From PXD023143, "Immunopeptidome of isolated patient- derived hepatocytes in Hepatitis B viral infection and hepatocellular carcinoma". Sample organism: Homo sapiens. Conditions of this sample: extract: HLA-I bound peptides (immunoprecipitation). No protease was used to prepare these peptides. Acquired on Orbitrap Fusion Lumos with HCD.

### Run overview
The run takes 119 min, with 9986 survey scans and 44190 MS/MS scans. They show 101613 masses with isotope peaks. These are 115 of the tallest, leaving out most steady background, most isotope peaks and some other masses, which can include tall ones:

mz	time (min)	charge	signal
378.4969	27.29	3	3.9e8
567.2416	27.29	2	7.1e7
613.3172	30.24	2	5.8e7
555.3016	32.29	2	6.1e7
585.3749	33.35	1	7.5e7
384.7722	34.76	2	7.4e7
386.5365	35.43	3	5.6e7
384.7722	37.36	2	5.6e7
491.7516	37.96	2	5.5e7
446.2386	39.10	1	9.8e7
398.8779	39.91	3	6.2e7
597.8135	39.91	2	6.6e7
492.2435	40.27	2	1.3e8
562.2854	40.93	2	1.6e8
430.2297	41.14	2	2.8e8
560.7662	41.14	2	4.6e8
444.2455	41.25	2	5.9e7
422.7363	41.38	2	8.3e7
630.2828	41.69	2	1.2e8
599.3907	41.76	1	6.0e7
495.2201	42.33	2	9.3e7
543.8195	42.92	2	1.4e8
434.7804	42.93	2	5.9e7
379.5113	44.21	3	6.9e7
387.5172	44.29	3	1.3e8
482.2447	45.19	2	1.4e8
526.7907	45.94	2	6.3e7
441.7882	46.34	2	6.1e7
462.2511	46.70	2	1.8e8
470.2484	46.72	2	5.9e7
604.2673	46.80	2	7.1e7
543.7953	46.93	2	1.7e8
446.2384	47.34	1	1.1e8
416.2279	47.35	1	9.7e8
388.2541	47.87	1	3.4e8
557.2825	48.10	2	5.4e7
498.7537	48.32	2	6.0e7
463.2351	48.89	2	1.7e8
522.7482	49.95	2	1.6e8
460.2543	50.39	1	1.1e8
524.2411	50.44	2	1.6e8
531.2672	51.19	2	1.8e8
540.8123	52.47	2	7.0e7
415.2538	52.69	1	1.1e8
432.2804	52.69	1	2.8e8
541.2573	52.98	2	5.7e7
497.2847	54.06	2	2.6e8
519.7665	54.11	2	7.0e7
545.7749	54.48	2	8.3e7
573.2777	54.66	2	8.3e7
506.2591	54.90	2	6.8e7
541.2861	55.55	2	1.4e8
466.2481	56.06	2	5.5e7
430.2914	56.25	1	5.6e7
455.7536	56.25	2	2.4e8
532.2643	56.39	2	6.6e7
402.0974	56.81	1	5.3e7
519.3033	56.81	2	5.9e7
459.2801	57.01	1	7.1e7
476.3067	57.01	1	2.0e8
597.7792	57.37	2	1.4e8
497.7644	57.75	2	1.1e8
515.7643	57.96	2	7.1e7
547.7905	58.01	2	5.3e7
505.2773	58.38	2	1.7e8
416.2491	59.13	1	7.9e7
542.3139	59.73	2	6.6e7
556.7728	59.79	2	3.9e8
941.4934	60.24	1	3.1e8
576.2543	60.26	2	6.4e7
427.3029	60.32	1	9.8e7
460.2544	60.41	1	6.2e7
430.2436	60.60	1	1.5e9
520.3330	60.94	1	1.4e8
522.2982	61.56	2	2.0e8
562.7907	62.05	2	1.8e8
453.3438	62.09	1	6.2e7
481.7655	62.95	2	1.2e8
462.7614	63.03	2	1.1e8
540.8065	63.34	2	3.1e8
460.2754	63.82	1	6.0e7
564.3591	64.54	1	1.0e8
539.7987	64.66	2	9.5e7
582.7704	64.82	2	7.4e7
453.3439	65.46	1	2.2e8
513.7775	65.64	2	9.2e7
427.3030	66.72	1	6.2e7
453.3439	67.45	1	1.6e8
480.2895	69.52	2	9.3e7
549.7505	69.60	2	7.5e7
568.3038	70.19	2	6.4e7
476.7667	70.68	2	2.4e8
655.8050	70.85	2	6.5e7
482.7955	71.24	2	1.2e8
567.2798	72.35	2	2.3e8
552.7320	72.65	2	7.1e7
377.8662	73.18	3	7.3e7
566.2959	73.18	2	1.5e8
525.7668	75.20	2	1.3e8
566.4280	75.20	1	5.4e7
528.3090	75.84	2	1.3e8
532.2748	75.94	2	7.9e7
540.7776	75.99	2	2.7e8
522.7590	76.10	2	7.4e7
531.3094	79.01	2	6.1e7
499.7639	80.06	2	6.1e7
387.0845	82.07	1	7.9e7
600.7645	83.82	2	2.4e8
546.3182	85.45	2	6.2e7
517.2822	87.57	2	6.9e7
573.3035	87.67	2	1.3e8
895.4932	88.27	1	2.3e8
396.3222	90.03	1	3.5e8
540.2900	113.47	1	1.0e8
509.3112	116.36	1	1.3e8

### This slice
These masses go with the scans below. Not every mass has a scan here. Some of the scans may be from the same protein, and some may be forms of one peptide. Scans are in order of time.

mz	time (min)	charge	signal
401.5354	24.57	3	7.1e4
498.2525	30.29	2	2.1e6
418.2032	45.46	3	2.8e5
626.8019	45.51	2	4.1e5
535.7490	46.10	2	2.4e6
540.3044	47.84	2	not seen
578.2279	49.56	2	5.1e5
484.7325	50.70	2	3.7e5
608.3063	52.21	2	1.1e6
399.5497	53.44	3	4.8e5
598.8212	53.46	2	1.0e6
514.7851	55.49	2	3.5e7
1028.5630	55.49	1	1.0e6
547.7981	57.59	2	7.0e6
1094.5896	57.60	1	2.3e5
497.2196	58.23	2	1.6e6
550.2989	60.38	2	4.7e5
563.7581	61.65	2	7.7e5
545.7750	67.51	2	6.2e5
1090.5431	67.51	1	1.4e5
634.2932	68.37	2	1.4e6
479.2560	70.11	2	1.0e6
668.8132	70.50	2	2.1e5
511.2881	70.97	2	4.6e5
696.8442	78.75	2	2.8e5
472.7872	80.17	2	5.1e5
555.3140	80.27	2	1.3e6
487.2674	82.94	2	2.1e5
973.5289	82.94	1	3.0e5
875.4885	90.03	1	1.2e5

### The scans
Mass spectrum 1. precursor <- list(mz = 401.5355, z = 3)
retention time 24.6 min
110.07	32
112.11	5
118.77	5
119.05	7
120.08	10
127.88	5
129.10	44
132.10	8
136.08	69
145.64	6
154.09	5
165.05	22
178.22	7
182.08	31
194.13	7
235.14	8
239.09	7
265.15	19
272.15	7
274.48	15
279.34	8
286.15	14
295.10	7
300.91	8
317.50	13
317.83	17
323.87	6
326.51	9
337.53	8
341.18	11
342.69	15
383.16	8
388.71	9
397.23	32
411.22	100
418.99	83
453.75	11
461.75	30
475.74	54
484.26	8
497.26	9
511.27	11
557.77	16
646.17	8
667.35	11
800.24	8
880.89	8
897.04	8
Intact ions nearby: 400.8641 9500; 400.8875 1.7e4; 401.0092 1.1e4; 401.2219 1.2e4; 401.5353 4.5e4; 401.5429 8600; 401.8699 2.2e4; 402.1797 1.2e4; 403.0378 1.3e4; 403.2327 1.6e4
Ions assigned: y_1 at 182.08; b_2 at 286.15; b_5^2 at 342.69; b_6^2 at 411.22; b_7^2 at 475.74; b_8^2 at 511.27; b_5-NH3 at 667.35; Imm-H at 110.07; Imm-Y at 136.08
Best hit: RERELHEAY
Conf.: 0.99
Alternatives: none in contention

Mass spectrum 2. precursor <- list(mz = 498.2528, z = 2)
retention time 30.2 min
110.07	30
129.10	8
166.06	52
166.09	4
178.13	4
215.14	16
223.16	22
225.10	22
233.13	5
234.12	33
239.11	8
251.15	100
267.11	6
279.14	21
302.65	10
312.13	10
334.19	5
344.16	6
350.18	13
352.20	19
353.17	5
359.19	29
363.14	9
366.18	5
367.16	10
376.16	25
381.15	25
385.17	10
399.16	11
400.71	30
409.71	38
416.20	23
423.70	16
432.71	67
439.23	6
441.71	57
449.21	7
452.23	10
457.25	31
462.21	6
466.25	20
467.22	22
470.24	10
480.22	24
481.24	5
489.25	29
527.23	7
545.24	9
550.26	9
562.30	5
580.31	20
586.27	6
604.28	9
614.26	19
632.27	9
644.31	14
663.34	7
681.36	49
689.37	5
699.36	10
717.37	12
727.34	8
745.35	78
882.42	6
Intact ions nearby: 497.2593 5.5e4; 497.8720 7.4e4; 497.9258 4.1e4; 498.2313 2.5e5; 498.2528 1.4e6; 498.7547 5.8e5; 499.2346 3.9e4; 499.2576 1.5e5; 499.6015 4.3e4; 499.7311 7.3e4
Ions assigned: y_2 at 279.14; y_3 at 416.20; y_4 at 545.24; y_5 at 644.31; y_6 at 745.35; y_7 at 882.42; y_7^2 at 441.71; b_2 at 251.15; b_3 at 352.20; b_5 at 580.31; b_6 at 717.37; b_6^2 at 359.19; b_7^2 at 432.71; y_2-CH4SO at 215.14; y_4-CH4SO at 481.24; y_4-H2O at 527.23; y_6-CH4SO at 681.36; y_6-H2O at 727.34; y_7-CH4SO^2 at 409.71; b_3-H2O at 334.19; b_5-H2O at 562.30; b_6-H2O at 699.36; b_6-H2O^2 at 350.18; b_7-H2O^2 at 423.70; a_2 at 223.16; a_6 at 689.37; precursor-CH4SO^2 at 466.25; precursor-H2O^2 at 489.25; int. HT at 239.11; int. EH at 267.11; int. VEH at 366.18; int. HTVE at 467.22; Imm-H at 110.07
Best hit: IHTVEHM(ox)I
Conf.: 0.99
Alternatives: none in contention

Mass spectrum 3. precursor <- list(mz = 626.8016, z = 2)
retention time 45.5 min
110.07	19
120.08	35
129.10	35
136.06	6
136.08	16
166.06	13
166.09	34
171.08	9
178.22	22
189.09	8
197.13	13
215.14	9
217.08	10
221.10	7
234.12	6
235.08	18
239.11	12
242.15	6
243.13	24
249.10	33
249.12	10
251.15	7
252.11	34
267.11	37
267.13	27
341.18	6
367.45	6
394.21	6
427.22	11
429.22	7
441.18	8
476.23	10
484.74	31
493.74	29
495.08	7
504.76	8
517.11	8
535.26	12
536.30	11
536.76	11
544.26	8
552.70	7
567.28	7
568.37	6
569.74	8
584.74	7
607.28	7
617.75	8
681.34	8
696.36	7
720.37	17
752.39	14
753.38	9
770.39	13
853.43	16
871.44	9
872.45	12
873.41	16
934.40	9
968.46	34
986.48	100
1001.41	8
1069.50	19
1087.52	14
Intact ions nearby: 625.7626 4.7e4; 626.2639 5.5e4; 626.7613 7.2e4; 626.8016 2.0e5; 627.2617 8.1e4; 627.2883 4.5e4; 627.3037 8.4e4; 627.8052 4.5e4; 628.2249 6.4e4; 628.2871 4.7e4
Ions assigned: y_1 at 166.09; y_2 at 267.13; y_7 at 873.41; b_2 at 267.11; b_4 at 536.30; b_6 at 770.39; b_7 at 871.44; b_8 at 986.48; b_8^2 at 493.74; b_9 at 1087.52; b_9^2 at 544.26; y_2-H2O at 249.12; b_2-H2O at 249.10; b_5-H2O^2 at 341.18; b_6-H2O at 752.39; b_7-H2O at 853.43; b_7-H2O^2 at 427.22; b_8-H2O at 968.46; b_8-H2O^2 at 484.74; b_9-H2O at 1069.50; b_9-H2O^2 at 535.26; a_2 at 239.11; int. TD-CO at 189.09; int. TD at 217.08; int. HI at 251.15; Imm-H at 110.07; Imm-F at 120.08; Imm-Y at 136.08
Best hit: EHIRYATDTF
Conf.: 0.99
Alternatives: none in contention

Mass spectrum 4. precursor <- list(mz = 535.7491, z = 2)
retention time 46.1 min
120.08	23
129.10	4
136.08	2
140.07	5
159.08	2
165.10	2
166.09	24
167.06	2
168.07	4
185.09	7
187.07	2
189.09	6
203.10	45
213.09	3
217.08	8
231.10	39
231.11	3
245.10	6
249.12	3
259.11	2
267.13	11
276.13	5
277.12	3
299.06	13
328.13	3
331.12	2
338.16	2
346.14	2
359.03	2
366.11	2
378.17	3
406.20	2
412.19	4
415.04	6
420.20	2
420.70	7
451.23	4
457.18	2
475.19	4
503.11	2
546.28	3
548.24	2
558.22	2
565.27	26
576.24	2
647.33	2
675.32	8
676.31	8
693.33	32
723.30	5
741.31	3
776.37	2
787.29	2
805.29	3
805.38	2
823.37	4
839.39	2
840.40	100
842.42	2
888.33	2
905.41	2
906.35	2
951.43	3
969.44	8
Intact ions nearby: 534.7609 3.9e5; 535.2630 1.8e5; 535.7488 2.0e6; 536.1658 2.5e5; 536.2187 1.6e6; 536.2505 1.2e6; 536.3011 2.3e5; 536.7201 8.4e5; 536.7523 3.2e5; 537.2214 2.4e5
Ions assigned: y_1 at 166.09; y_3 at 451.23; y_4 at 565.27; y_5 at 693.33; y_6 at 840.40; y_6^2 at 420.70; y_7 at 969.44; b_2 at 231.10; b_3 at 378.17; b_6 at 776.37; b_7 at 905.41; y_2-H2O at 277.12; y_4-NH3 at 548.24; y_5-H2O at 675.32; y_5-NH3 at 676.31; y_5-H2O^2 at 338.16; y_6-NH3 at 823.37; y_6-NH3^2 at 412.19; y_7-H2O at 951.43; b_2-H2O at 213.09; a_2 at 203.10; int. FQ at 276.13; int. FQNR at 546.28; Imm-F at 120.08
Best hit: TEFQNREF
Conf.: 0.99
Alternatives: none in contention

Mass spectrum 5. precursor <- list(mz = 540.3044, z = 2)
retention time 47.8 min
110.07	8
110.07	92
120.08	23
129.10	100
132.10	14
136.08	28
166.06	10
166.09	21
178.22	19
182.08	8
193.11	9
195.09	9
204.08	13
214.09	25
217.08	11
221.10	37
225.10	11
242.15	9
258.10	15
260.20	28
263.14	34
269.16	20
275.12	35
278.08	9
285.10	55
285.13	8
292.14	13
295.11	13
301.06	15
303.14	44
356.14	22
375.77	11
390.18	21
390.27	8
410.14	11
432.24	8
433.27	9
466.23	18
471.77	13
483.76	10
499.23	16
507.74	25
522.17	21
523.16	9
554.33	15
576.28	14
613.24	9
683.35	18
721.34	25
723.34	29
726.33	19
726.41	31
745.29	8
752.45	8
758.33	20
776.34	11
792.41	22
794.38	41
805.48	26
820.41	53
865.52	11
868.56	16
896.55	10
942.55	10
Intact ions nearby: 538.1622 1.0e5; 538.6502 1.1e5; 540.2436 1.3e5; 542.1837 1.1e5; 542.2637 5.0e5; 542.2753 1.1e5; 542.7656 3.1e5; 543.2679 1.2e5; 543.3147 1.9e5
Ions assigned: y_1 at 132.10; y_2 at 260.20; y_7 at 805.48; y_8 at 942.55; y_8^2 at 471.77; b_2 at 275.12; b_6 at 721.34; b_7 at 820.41; a_7 at 792.41; Imm-H at 110.07; Imm-F at 120.08
Best hit: HHFIEGVKI
Conf.: 0.98
Alternatives: none in contention
Probably mixed in: M(ox)HAFSVSHF/2 at m/z 539.74, with y_1 at 166.09; b_2 at 285.10; y_2 at 303.14; b_3 at 356.14; y_3 at 390.18; y_5 at 576.28; y_6 at 723.34; b_7 at 776.34; y_7 at 794.38

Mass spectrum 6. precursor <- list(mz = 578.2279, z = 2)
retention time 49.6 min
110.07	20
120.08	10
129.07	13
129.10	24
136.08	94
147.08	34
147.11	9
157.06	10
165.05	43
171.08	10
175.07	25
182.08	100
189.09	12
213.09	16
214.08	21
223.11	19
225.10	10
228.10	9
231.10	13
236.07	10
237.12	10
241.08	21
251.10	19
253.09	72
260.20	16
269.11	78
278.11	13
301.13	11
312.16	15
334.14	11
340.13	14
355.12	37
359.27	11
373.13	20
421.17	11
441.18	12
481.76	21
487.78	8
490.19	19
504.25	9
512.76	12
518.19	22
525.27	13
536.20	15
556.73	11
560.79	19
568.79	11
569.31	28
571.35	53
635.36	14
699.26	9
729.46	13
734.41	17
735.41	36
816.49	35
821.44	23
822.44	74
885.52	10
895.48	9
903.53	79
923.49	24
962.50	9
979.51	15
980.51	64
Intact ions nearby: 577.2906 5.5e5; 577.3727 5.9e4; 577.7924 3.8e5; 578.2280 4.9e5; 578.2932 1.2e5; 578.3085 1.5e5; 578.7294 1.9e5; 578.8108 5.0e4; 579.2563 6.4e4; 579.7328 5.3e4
Ions assigned: y_1 at 182.08; y_2 at 269.11; b_3 at 373.13; b_4 at 536.20; b_5 at 699.26; y_2-H2O at 251.10; b_2-H2O at 241.08; b_3-H2O at 355.12; b_4-H2O at 518.19; a_2 at 231.10; int. NYY at 441.18; Imm-Y at 136.08
Best hit: EENYYSTSY
Conf.: 0.99
Alternatives: none in contention
Probably mixed in: DHSSTVLQRL/2 at m/z 578.31, with b_2 at 253.09; b_3 at 340.13; y_6 at 729.46; y_7 at 816.49; y_8 at 903.53

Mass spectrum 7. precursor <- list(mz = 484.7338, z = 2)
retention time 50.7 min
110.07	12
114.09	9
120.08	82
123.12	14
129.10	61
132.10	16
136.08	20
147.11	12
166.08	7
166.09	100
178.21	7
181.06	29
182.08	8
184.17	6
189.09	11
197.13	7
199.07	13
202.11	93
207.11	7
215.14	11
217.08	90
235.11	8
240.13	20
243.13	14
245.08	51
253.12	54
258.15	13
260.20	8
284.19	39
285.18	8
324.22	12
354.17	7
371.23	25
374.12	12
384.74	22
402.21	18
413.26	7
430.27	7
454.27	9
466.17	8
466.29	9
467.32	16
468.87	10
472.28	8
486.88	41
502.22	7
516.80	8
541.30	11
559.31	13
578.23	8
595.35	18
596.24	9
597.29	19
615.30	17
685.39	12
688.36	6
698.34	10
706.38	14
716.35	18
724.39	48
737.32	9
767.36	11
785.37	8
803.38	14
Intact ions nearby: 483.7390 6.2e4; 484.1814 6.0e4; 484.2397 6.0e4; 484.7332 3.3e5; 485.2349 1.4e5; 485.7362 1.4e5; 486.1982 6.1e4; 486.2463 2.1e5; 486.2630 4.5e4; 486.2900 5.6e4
Ions assigned: y_1 at 166.09; y_2 at 253.12; y_3 at 354.17; y_5 at 595.35; y_6 at 724.39; b_2 at 245.08; b_3 at 374.12; b_4 at 502.22; b_5 at 615.30; b_6 at 716.35; b_7 at 803.38; y_2-H2O at 235.11; y_6-H2O at 706.38; b_5-H2O at 597.29; b_6-H2O at 698.34; b_7-H2O at 785.37; a_2 at 217.08; int. TS at 189.09; int. IT-H2O at 197.13; int. IT at 215.14; int. EK-H2O at 240.13; int. EK at 258.15; int. EKI at 371.23; int. KITS at 430.27; int. EKIT at 472.28; Imm-F at 120.08
Best hit: DEEKITSF
Conf.: 0.99
Alternatives: none in contention

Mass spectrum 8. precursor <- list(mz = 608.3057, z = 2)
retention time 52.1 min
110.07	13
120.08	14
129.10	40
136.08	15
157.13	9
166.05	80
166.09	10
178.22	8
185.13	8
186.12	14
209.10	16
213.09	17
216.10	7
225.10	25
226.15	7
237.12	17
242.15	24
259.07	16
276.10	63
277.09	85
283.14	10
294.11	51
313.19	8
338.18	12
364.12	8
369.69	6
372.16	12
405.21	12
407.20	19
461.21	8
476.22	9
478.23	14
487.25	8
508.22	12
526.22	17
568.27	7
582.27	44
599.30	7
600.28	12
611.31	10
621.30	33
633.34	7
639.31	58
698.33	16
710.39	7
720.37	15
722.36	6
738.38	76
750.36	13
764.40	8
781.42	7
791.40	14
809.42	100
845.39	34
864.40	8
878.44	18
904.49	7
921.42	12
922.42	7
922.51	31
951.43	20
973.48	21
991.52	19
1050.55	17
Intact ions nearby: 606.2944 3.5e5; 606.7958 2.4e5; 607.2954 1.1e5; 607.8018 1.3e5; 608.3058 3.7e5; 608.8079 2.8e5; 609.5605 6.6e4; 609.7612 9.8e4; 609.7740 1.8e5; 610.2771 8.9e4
Ions assigned: y_1 at 166.05; y_2 at 294.11; y_3 at 407.20; y_4 at 478.23; b_2 at 209.10; b_5 at 526.22; b_6 at 639.31; b_7 at 738.38; b_7^2 at 369.69; b_8 at 809.42; b_8^2 at 405.21; b_9 at 922.51; b_10 at 1050.55; y_2-H2O at 276.10; y_2-NH3 at 277.09; y_4-NH3 at 461.21; b_5-H2O at 508.22; b_6-H2O at 621.30; b_7-H2O at 720.37; b_8-H2O at 791.40; b_9-H2O at 904.49; a_6 at 611.31; a_8 at 781.42; precursor-H2O^2 at 599.30; int. AL-CO at 157.13; int. AL at 185.13; int. LQ at 242.15; int. ALQ at 313.19; Imm-H at 110.07
Best hit: AHDTTLVALQM(ox)
Conf.: 0.99
Alternatives: none in contention

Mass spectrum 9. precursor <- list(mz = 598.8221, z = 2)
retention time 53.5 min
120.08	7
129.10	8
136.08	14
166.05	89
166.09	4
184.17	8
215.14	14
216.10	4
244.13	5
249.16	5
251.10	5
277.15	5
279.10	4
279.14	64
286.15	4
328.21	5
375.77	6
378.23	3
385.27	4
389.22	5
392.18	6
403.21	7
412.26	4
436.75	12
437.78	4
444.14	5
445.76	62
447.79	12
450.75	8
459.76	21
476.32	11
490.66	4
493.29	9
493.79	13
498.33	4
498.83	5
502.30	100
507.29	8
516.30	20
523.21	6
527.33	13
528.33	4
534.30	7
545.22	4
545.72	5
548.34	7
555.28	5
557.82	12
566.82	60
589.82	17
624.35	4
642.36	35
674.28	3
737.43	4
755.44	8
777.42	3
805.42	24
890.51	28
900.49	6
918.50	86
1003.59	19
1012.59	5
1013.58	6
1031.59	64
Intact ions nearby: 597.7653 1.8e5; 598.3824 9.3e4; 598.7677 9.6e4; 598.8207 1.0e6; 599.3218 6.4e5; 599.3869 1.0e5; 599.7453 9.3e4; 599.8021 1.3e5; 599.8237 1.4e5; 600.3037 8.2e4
Ions assigned: y_1 at 166.05; y_2 at 279.14; y_4 at 555.28; y_8^2 at 534.30; b_2 at 286.15; b_4 at 527.33; b_5 at 642.36; b_6 at 805.42; b_6^2 at 403.21; b_7 at 918.50; b_7^2 at 459.76; b_8 at 1031.59; b_8^2 at 516.30; y_2-CH4SO at 215.14; y_8-CH4SO^2 at 502.30; b_5-H2O at 624.35; b_7-H2O at 900.49; b_7-H2O^2 at 450.75; b_8-H2O at 1013.58; b_8-H2O^2 at 507.29; a_6 at 777.42; a_7 at 890.51; a_8 at 1003.59; precursor-CH4SO^2 at 566.82; precursor-H2O^2 at 589.82; int. KD at 244.13; int. YL-CO at 249.16; int. DY-CO at 251.10; int. YL at 277.15; int. DY at 279.10; int. DYL at 392.18; Imm-Y at 136.08
Best hit: ERIKDYLLM(ox)
Conf.: 0.99
Alternatives: none in contention

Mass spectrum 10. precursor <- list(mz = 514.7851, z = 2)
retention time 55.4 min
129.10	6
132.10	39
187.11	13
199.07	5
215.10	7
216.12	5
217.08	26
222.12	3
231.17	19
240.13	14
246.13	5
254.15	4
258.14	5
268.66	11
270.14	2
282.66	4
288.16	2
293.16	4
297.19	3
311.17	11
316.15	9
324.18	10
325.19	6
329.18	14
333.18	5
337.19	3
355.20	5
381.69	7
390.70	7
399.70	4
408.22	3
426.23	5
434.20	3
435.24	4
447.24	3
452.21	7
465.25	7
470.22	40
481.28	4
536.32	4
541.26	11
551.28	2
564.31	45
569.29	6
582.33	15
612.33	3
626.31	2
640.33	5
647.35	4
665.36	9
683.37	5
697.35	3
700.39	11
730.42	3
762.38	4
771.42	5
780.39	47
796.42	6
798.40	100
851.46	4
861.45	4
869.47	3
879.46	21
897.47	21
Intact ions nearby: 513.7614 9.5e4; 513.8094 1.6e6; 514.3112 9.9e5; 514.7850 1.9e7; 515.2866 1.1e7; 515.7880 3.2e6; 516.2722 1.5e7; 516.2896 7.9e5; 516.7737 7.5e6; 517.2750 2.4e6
Ions assigned: y_1 at 132.10; y_2 at 231.17; y_4 at 447.24; y_7 at 700.39; y_8 at 771.42; b_2 at 258.14; b_3 at 329.18; b_4 at 426.23; b_6 at 582.33; b_7 at 683.37; b_8 at 798.40; b_8^2 at 399.70; b_9 at 897.47; b_2-H2O at 240.13; b_3-H2O at 311.17; b_4-H2O at 408.22; b_5-H2O at 465.25; b_6-H2O at 564.31; b_6-H2O^2 at 282.66; b_7-H2O at 665.36; b_7-H2O^2 at 333.18; b_8-H2O at 780.39; b_8-H2O^2 at 390.70; b_9-H2O at 879.46; a_9 at 869.47; int. DV-CO at 187.11; int. TD-H2O at 199.07; int. DV at 215.10; int. TD at 217.08; int. PGV at 254.15; int. KAP at 297.19; int. VTD at 316.15; int. APGV at 325.19; int. PGVT at 355.20; int. PGVTD at 470.22; int. PGVTDV at 569.29
Best hit: EKAPGVTDVL
Conf.: 0.99
Alternatives: none in contention

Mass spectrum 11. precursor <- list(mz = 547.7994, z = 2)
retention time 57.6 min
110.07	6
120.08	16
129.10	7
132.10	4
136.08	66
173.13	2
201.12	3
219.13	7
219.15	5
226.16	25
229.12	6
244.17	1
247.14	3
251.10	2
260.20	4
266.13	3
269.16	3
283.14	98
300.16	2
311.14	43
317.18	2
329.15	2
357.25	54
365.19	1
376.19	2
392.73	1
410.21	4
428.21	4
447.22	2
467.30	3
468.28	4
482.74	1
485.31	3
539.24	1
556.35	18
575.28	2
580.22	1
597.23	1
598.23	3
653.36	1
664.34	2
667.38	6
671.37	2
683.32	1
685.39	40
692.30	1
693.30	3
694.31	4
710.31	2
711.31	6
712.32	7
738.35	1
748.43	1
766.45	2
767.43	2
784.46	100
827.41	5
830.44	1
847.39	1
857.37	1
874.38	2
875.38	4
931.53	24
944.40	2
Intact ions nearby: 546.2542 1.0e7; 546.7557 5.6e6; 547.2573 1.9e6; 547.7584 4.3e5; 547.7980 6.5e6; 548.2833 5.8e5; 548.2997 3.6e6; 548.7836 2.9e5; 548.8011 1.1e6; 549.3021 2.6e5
Ions assigned: y_1 at 132.10; y_2 at 260.20; y_3 at 357.25; y_4 at 485.31; y_5 at 556.35; y_6 at 685.39; y_7 at 784.46; y_7^2 at 392.73; y_8 at 931.53; b_2 at 311.14; b_3 at 410.21; b_4 at 539.24; b_6 at 738.35; y_4-H2O at 467.30; y_4-NH3 at 468.28; y_6-H2O at 667.38; y_7-H2O at 766.45; y_7-NH3 at 767.43; a_2 at 283.14; int. VE-CO at 201.12; int. FV-CO at 219.15; int. PK at 226.16; int. VE at 229.12; int. FV at 247.14; int. VEA at 300.16; int. EAQ at 329.15; int. FVE at 376.19; int. VEAQ at 428.21; int. FVEA at 447.22; Imm-F at 120.08; Imm-Y at 136.08
Best hit: YFVEAQPKI
Conf.: 0.99
Alternatives: none in contention

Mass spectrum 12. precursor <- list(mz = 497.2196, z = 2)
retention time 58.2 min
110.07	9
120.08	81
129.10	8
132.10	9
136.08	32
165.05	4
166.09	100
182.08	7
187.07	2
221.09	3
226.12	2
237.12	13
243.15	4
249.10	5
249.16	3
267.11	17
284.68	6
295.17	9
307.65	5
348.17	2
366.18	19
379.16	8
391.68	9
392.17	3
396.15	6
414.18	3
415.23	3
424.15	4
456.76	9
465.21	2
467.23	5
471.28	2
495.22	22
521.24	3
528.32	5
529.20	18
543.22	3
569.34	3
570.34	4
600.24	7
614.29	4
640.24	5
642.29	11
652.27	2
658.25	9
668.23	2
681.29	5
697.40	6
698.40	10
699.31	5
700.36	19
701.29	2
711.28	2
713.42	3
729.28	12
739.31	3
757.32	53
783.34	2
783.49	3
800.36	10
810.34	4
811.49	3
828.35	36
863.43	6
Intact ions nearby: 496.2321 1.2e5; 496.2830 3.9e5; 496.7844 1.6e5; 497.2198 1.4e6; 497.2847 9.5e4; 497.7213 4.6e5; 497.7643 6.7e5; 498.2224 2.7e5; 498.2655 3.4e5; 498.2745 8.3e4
Ions assigned: y_1 at 166.09; y_2 at 237.12; b_3 at 366.18; b_4 at 495.22; b_5 at 642.29; b_6 at 757.32; b_6^2 at 379.16; b_7 at 828.35; b_3-H2O at 348.17; b_6-H2O at 739.31; b_7-H2O at 810.34; a_4 at 467.23; a_5 at 614.29; a_7 at 800.36; int. DA at 187.07; int. EH-H2O at 249.10; int. EH at 267.11; int. EHE at 396.15; int. HEF at 414.18; int. HEFD at 529.20; int. EHEF at 543.22; Imm-H at 110.07; Imm-F at 120.08
Best hit: VEHEFDAF
Conf.: 0.98
Alternatives: none in contention
Probably mixed in: NKTAIGDYL/2 at m/z 497.76, with y_1 at 132.10; b_2 at 243.15; y_2 at 295.17; b_4 at 415.23; b_5 at 528.32; b_7 at 700.36; b_8 at 863.43

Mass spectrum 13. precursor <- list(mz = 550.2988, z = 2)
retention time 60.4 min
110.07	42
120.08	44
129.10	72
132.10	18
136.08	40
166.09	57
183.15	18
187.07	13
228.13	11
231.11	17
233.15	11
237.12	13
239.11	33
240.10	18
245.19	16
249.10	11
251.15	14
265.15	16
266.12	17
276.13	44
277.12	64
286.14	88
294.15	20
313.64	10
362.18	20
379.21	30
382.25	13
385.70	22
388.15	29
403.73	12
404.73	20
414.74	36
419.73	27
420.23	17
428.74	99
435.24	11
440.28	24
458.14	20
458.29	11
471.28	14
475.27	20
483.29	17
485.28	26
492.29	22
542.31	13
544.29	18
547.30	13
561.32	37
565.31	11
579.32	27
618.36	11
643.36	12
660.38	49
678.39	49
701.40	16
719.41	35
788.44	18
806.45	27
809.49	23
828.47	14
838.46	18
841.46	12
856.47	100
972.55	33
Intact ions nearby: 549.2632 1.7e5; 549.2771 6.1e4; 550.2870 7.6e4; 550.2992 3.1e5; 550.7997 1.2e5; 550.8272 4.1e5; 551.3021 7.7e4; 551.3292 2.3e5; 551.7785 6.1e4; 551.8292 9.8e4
Ions assigned: y_1 at 166.09; y_2 at 294.15; b_2 at 266.12; b_3 at 379.21; b_4 at 492.29; b_5 at 579.32; b_6 at 678.39; b_7 at 806.45; b_7^2 at 403.73; y_2-H2O at 276.13; y_2-NH3 at 277.12; b_2-NH3 at 249.10; b_3-NH3 at 362.18; b_4-NH3 at 475.27; b_5-H2O at 561.32; b_6-H2O at 660.38; b_7-H2O at 788.44; Imm-H at 110.07; Imm-F at 120.08
Best hit: QHILSVQQF
Conf.: 0.99
Alternatives: none in contention
Probably mixed in: KYNLVTHIL/2 at m/z 550.83, with y_1 at 132.10; y_2 at 245.19; y_3 at 382.25; y_4 at 483.29; b_5 at 618.36; b_6 at 719.41; y_7 at 809.49; b_7 at 856.47; y_8 at 972.55

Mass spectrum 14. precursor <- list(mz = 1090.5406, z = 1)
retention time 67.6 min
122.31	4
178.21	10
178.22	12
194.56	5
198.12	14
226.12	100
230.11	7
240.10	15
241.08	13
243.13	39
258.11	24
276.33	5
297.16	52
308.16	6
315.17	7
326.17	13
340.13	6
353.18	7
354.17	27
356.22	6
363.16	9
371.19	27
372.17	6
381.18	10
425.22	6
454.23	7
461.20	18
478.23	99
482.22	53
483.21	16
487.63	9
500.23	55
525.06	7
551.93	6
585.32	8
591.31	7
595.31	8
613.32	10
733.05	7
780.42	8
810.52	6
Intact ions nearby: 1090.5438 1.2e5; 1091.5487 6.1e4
Ions assigned: y_3 at 381.18; y_4 at 478.23; y_5 at 591.31; b_2 at 258.11; b_3 at 371.19; b_4 at 500.23; b_5 at 613.32; y_3-H2O at 363.16; y_4-NH3 at 461.20; b_4-H2O at 482.22; b_4-NH3 at 483.21; b_5-H2O at 595.31; a_2 at 230.11; a_5 at 585.32; int. PQ-CO at 198.12; int. PQ at 226.12; int. EL at 243.13; int. PQA at 297.16; int. ELE-H2O at 354.17; int. LEI at 356.22; int. ELE at 372.17
Best hit: QELEIPQAY
Conf.: 0.99
Alternatives: none in contention

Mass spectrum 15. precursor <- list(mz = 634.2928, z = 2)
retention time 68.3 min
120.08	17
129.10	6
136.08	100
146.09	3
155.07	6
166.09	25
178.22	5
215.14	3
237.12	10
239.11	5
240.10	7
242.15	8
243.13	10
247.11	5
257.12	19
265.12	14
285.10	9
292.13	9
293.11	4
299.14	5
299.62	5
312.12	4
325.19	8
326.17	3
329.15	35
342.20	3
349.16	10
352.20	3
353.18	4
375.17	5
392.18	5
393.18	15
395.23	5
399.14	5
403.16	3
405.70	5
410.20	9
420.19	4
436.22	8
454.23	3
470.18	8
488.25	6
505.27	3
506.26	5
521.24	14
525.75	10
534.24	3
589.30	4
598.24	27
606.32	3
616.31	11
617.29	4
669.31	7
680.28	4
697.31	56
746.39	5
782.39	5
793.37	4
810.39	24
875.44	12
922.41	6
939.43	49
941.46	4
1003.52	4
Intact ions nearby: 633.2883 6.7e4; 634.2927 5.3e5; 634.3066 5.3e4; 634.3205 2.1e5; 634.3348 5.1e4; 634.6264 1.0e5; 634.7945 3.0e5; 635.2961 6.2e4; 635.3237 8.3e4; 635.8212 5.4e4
Ions assigned: y_1 at 166.09; y_2 at 329.15; b_2 at 285.10; b_3 at 399.14; b_4 at 470.18; b_5 at 598.24; b_5^2 at 299.62; b_6 at 697.31; b_6^2 at 349.16; b_7 at 810.39; b_7^2 at 405.70; b_8 at 939.43; b_5-CH4SO at 534.24; b_6-NH3 at 680.28; b_7-CH4SO at 746.39; b_7-NH3 at 793.37; b_8-CH4SO at 875.44; b_8-NH3 at 922.41; a_6 at 669.31; a_7 at 782.39; int. LE-CO at 215.14; int. LE at 243.13; int. EY-CO at 265.12; int. EY at 293.11; int. VLE at 342.20; Imm-F at 120.08; Imm-Y at 136.08
Best hit: M(ox)HNAQVLEYF
Conf.: 0.99
Alternatives: none in contention

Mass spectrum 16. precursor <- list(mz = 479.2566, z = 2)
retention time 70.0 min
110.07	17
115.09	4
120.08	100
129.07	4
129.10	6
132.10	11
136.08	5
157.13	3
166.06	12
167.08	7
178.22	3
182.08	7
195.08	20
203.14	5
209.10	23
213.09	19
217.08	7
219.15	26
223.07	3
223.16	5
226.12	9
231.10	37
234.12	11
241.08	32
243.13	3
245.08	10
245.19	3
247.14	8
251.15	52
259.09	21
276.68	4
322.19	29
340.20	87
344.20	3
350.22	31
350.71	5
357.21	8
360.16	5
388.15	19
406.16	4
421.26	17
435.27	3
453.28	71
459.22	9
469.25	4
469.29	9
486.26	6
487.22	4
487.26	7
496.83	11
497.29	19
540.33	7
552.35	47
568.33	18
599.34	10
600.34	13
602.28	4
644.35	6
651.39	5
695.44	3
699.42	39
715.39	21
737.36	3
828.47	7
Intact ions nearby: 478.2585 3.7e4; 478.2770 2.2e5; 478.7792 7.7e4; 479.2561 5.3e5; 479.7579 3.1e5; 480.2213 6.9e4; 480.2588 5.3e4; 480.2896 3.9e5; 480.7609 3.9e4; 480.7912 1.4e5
Ions assigned: y_1 at 132.10; y_2 at 203.14; y_3 at 340.20; y_4 at 453.28; y_5 at 552.35; y_5^2 at 276.68; y_6 at 699.42; y_6^2 at 350.22; b_2 at 259.09; b_3 at 406.16; y_3-H2O at 322.19; y_4-H2O at 435.27; b_2-H2O at 241.08; b_3-H2O at 388.15; b_4-H2O at 487.22; b_6-H2O at 737.36; a_2 at 231.10; int. HA at 209.10; int. FV-CO at 219.15; int. IH-CO at 223.16; int. FV at 247.14; int. IH at 251.15; int. VIHA at 421.26; int. FVIH at 497.29; Imm-H at 110.07; Imm-F at 120.08
Best hit: EEFVIHAL
Conf.: 0.99
Alternatives: none in contention

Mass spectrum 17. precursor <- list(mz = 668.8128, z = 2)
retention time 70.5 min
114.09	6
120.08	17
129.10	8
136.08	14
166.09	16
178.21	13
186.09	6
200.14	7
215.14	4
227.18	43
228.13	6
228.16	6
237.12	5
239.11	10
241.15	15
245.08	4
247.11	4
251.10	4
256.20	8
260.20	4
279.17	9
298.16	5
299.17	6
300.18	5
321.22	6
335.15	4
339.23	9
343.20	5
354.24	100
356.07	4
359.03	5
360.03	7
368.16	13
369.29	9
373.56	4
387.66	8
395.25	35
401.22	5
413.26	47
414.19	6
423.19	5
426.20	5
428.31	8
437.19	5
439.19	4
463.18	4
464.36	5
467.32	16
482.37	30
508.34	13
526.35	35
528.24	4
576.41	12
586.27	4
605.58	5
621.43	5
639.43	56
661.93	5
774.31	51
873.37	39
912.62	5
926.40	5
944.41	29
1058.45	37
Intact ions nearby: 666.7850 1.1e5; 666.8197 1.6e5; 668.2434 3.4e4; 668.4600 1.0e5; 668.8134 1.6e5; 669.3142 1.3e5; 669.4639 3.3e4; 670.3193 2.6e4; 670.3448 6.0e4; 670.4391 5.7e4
Ions assigned: y_1 at 166.09; y_2 at 279.17; b_2 at 239.11; b_3 at 368.16; b_6 at 774.31; b_6^2 at 387.66; b_7 at 873.37; b_7^2 at 437.19; b_8 at 944.41; b_9 at 1058.45; b_10^2 at 586.27; b_8-H2O at 926.40; int. ANL at 299.17; Imm-F at 120.08; Imm-Y at 136.08
Best hit: THEYNEVANLF
Conf.: 0.99
Alternatives: none in contention

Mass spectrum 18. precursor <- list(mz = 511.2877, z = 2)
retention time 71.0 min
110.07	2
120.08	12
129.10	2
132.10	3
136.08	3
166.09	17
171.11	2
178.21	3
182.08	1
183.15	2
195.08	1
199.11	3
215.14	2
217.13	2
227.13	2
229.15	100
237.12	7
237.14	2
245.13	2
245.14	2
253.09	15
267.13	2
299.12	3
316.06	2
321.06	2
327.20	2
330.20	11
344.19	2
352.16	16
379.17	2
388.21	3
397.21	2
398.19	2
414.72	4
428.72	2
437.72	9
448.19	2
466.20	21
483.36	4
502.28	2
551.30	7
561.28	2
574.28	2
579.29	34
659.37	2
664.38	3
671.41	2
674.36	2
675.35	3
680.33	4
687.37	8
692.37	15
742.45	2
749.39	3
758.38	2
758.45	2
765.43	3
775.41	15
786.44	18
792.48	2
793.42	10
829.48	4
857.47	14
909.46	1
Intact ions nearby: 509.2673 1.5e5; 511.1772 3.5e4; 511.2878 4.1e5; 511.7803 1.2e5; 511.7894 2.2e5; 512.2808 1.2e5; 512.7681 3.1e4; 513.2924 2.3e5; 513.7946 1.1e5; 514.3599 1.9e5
Ions assigned: y_1 at 132.10; y_2 at 229.15; y_3 at 330.20; b_2 at 253.09; b_3 at 352.16; b_4 at 466.20; b_5 at 579.29; b_6 at 692.37; b_7 at 793.42; b_7^2 at 397.21; b_4-H2O at 448.19; b_5-H2O at 561.28; b_6-H2O at 674.36; b_6-NH3 at 675.35; b_7-H2O at 775.41; b_7-H2O^2 at 388.21; a_5 at 551.30; a_6 at 664.38; a_7 at 765.43; precursor-H2O^2 at 502.28; int. TP-CO at 171.11; int. TP at 199.11; int. IT at 215.14; int. HV at 237.14; int. VNL at 327.20; Imm-H at 110.07
Best hit: DHVNLITPL
Conf.: 0.99
Alternatives: none in contention

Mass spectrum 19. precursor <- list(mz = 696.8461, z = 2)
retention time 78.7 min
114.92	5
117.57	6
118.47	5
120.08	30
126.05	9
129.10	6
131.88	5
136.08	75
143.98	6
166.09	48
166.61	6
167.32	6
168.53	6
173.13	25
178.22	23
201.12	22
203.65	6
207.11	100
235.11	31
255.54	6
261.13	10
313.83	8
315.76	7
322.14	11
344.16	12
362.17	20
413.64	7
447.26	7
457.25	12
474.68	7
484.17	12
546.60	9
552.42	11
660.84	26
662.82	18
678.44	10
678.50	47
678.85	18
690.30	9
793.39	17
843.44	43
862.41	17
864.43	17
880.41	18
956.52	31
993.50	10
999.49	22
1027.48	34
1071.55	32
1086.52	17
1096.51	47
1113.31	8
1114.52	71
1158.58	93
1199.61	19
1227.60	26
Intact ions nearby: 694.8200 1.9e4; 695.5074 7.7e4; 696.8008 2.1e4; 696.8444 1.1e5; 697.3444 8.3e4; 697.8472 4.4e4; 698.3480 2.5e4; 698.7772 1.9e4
Ions assigned: y_1 at 166.09; y_7 at 843.44; y_8 at 956.52; y_9 at 1071.55; y_10 at 1158.58; b_2 at 235.11; b_3 at 322.14; b_7 at 793.39; b_8 at 864.43; b_9 at 1027.48; b_10 at 1114.52; b_11 at 1227.60; b_10-H2O at 1096.51; a_2 at 207.11; a_9 at 999.49; a_10 at 1086.52; a_11 at 1199.61; int. LS-CO at 173.13; int. LS at 201.12; Imm-F at 120.08; Imm-Y at 136.08
Best hit: AYSDLSRAYSLF
Conf.: 0.99
Alternatives: none in contention

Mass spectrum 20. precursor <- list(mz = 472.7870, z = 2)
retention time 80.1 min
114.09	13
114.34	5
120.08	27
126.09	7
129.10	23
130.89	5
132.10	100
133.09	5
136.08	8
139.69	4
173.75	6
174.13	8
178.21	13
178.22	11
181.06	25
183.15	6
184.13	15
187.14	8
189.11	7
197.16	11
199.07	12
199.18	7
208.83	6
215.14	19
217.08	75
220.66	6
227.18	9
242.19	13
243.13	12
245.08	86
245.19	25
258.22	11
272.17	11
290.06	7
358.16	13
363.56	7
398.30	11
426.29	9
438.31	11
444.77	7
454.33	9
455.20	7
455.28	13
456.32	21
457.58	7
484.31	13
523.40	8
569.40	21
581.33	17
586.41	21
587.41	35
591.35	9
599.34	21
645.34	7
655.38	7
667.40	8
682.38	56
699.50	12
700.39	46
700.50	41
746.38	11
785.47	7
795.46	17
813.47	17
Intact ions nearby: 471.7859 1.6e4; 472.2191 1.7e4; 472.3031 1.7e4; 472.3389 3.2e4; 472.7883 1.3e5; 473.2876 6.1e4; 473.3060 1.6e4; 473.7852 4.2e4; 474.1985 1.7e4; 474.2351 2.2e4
Ions assigned: y_1 at 132.10; y_2 at 245.19; y_5 at 587.41; y_6 at 700.50; b_2 at 245.08; b_3 at 358.16; b_5 at 599.34; b_6 at 700.39; b_7 at 813.47; y_1-H2O at 114.09; y_2-H2O at 227.18; y_5-H2O at 569.40; b_5-H2O at 581.33; b_6-H2O at 682.38; b_7-H2O at 795.46; a_2 at 217.08; int. LT-CO at 187.14; int. LT at 215.14; int. IK at 242.19; int. EI at 243.13; int. IKLT at 456.32; int. EIKL at 484.31
Best hit: DEIKLTLL
Conf.: 0.98
Alternatives: none in contention

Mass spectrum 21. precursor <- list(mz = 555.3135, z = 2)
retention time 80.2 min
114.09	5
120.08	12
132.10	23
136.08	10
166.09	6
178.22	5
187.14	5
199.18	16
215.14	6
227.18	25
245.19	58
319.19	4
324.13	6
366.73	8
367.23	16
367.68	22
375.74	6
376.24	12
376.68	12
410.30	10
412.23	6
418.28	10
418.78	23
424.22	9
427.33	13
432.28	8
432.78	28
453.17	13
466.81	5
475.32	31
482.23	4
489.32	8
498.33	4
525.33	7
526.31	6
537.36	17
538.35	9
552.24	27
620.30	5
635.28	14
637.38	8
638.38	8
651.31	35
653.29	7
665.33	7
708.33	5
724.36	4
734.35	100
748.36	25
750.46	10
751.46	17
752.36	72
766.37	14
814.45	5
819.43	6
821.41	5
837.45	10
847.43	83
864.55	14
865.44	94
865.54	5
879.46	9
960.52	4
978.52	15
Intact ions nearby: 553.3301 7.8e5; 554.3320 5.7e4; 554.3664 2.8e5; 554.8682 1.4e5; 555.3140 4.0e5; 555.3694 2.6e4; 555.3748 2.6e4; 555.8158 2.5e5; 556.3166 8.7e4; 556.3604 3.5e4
Ions assigned: y_1 at 132.10; y_2 at 245.19; b_3 at 324.13; b_4 at 453.17; b_5 at 552.24; b_6 at 651.31; b_7 at 752.36; b_7^2 at 376.68; b_8 at 865.44; b_9 at 978.52; y_1-H2O at 114.09; y_2-H2O at 227.18; b_7-H2O at 734.35; b_7-H2O^2 at 367.68; b_8-H2O at 847.43; b_8-H2O^2 at 424.22; b_9-H2O at 960.52; a_7 at 724.36; a_8 at 837.45; int. TL-CO at 187.14; int. TL at 215.14
Best hit: GHEEVVTLLL
Conf.: 0.99
Alternatives: none in contention

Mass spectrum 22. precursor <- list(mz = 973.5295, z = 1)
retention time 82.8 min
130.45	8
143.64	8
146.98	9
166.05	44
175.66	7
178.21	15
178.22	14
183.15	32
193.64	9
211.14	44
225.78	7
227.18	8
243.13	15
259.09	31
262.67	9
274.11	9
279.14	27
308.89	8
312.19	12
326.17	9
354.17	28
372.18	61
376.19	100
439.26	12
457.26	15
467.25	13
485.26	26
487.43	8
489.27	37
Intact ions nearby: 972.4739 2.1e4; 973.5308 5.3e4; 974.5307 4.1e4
Ions assigned: y_1 at 166.05; y_2 at 279.14; y_3 at 376.19; y_4 at 489.27; b_2 at 259.09; b_3 at 372.18; b_4 at 485.26; y_3-CH4SO at 312.19; b_4-H2O at 467.25; a_4 at 457.26; int. LP-CO at 183.15; int. LP at 211.14; int. LI at 227.18; int. EL at 243.13
Best hit: EELILPIM(ox)
Conf.: 0.99
Alternatives: none in contention

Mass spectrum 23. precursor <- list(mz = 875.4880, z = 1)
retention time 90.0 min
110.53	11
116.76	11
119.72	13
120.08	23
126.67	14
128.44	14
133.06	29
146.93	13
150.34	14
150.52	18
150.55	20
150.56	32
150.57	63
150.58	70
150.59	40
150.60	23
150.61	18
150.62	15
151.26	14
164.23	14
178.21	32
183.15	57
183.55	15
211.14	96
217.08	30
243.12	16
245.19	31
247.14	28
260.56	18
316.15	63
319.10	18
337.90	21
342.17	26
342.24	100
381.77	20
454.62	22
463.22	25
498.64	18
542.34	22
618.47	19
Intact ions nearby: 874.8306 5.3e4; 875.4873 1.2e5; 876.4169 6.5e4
Ions assigned: y_2 at 245.19; y_3 at 342.24; b_2 at 217.08; b_3 at 316.15; b_4 at 463.22; Imm-F at 120.08
Best hit: SEVFAPLL
Conf.: 0.99
Alternatives: none in contention

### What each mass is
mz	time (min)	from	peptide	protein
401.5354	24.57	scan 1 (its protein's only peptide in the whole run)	RERELHEAY	LIMCH1 (rests on one peptide)
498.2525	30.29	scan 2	IHTVEHM(ox)I	RBM47
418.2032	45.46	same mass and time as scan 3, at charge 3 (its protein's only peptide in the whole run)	EHIRYATDTF	COPS3 (rests on one peptide)
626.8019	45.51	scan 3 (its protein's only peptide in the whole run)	EHIRYATDTF	COPS3 (rests on one peptide)
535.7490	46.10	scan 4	TEFQNREF	IFIT2
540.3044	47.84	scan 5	HHFIEGVKI	IFIT2
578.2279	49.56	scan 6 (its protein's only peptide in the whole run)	EENYYSTSY	ARHGAP12 (rests on one peptide)
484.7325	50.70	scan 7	DEEKITSF	NBEAL1
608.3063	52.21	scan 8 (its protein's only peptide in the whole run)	AHDTTLVALQM(ox)	ACP2 (rests on one peptide)
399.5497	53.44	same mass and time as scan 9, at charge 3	ERIKDYLLM(ox)	PSMC1
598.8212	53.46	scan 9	ERIKDYLLM(ox)	PSMC1
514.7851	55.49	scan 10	EKAPGVTDVL	IFIT2
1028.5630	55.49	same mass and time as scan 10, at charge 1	EKAPGVTDVL	IFIT2
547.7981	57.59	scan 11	YFVEAQPKI	APCS
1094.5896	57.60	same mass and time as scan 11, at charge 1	YFVEAQPKI	APCS
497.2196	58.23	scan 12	VEHEFDAF	PAN2
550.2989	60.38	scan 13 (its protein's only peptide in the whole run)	QHILSVQQF	CAD (rests on one peptide)
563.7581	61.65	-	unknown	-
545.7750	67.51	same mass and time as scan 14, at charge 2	QELEIPQAY	PAN2
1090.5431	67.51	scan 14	QELEIPQAY	PAN2
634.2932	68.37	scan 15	M(ox)HNAQVLEYF	FMO5
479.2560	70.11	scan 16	EEFVIHAL	NBEAL1
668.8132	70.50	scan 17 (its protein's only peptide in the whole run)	THEYNEVANLF	PARP11 (rests on one peptide)
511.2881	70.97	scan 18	DHVNLITPL	APCS
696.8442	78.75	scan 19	AYSDLSRAYSLF	APCS
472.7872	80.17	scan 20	DEIKLTLL	NBEAL1
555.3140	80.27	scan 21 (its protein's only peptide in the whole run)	GHEEVVTLLL	TANC1 (rests on one peptide)
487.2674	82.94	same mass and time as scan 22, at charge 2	EELILPIM(ox)	KCTD20
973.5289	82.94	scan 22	EELILPIM(ox)	KCTD20
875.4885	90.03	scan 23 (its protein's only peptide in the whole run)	SEVFAPLL	E2F4 (rests on one peptide)

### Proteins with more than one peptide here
- Scans 4, 5 and 10: 3 peptides of Interferon-induced protein with tetratricopeptide repeats 2 (IFIT2, P09913). These scans cover residues 42-49, 241-250 and 393-401 of its 472 residues.
- Scans 7, 16 and 20: 3 peptides of Neurobeachin-like protein 1 (NBEAL1, Q6ZS30). These scans cover residues 146-153, 1312-1319 and 1488-1495 of its 2694 residues.
- Scans 11, 18 and 19: 3 peptides of Serum amyloid P-component (APCS, P02743). These scans cover residues 37-45, 58-69 and 142-150 of its 223 residues.
- Scans 12 and 14: 2 peptides of PAN2-PAN3 deadenylation complex catalytic subunit PAN2 (PAN2, Q504Q3). These scans cover residues 228-235 and 629-637 of its 1202 residues.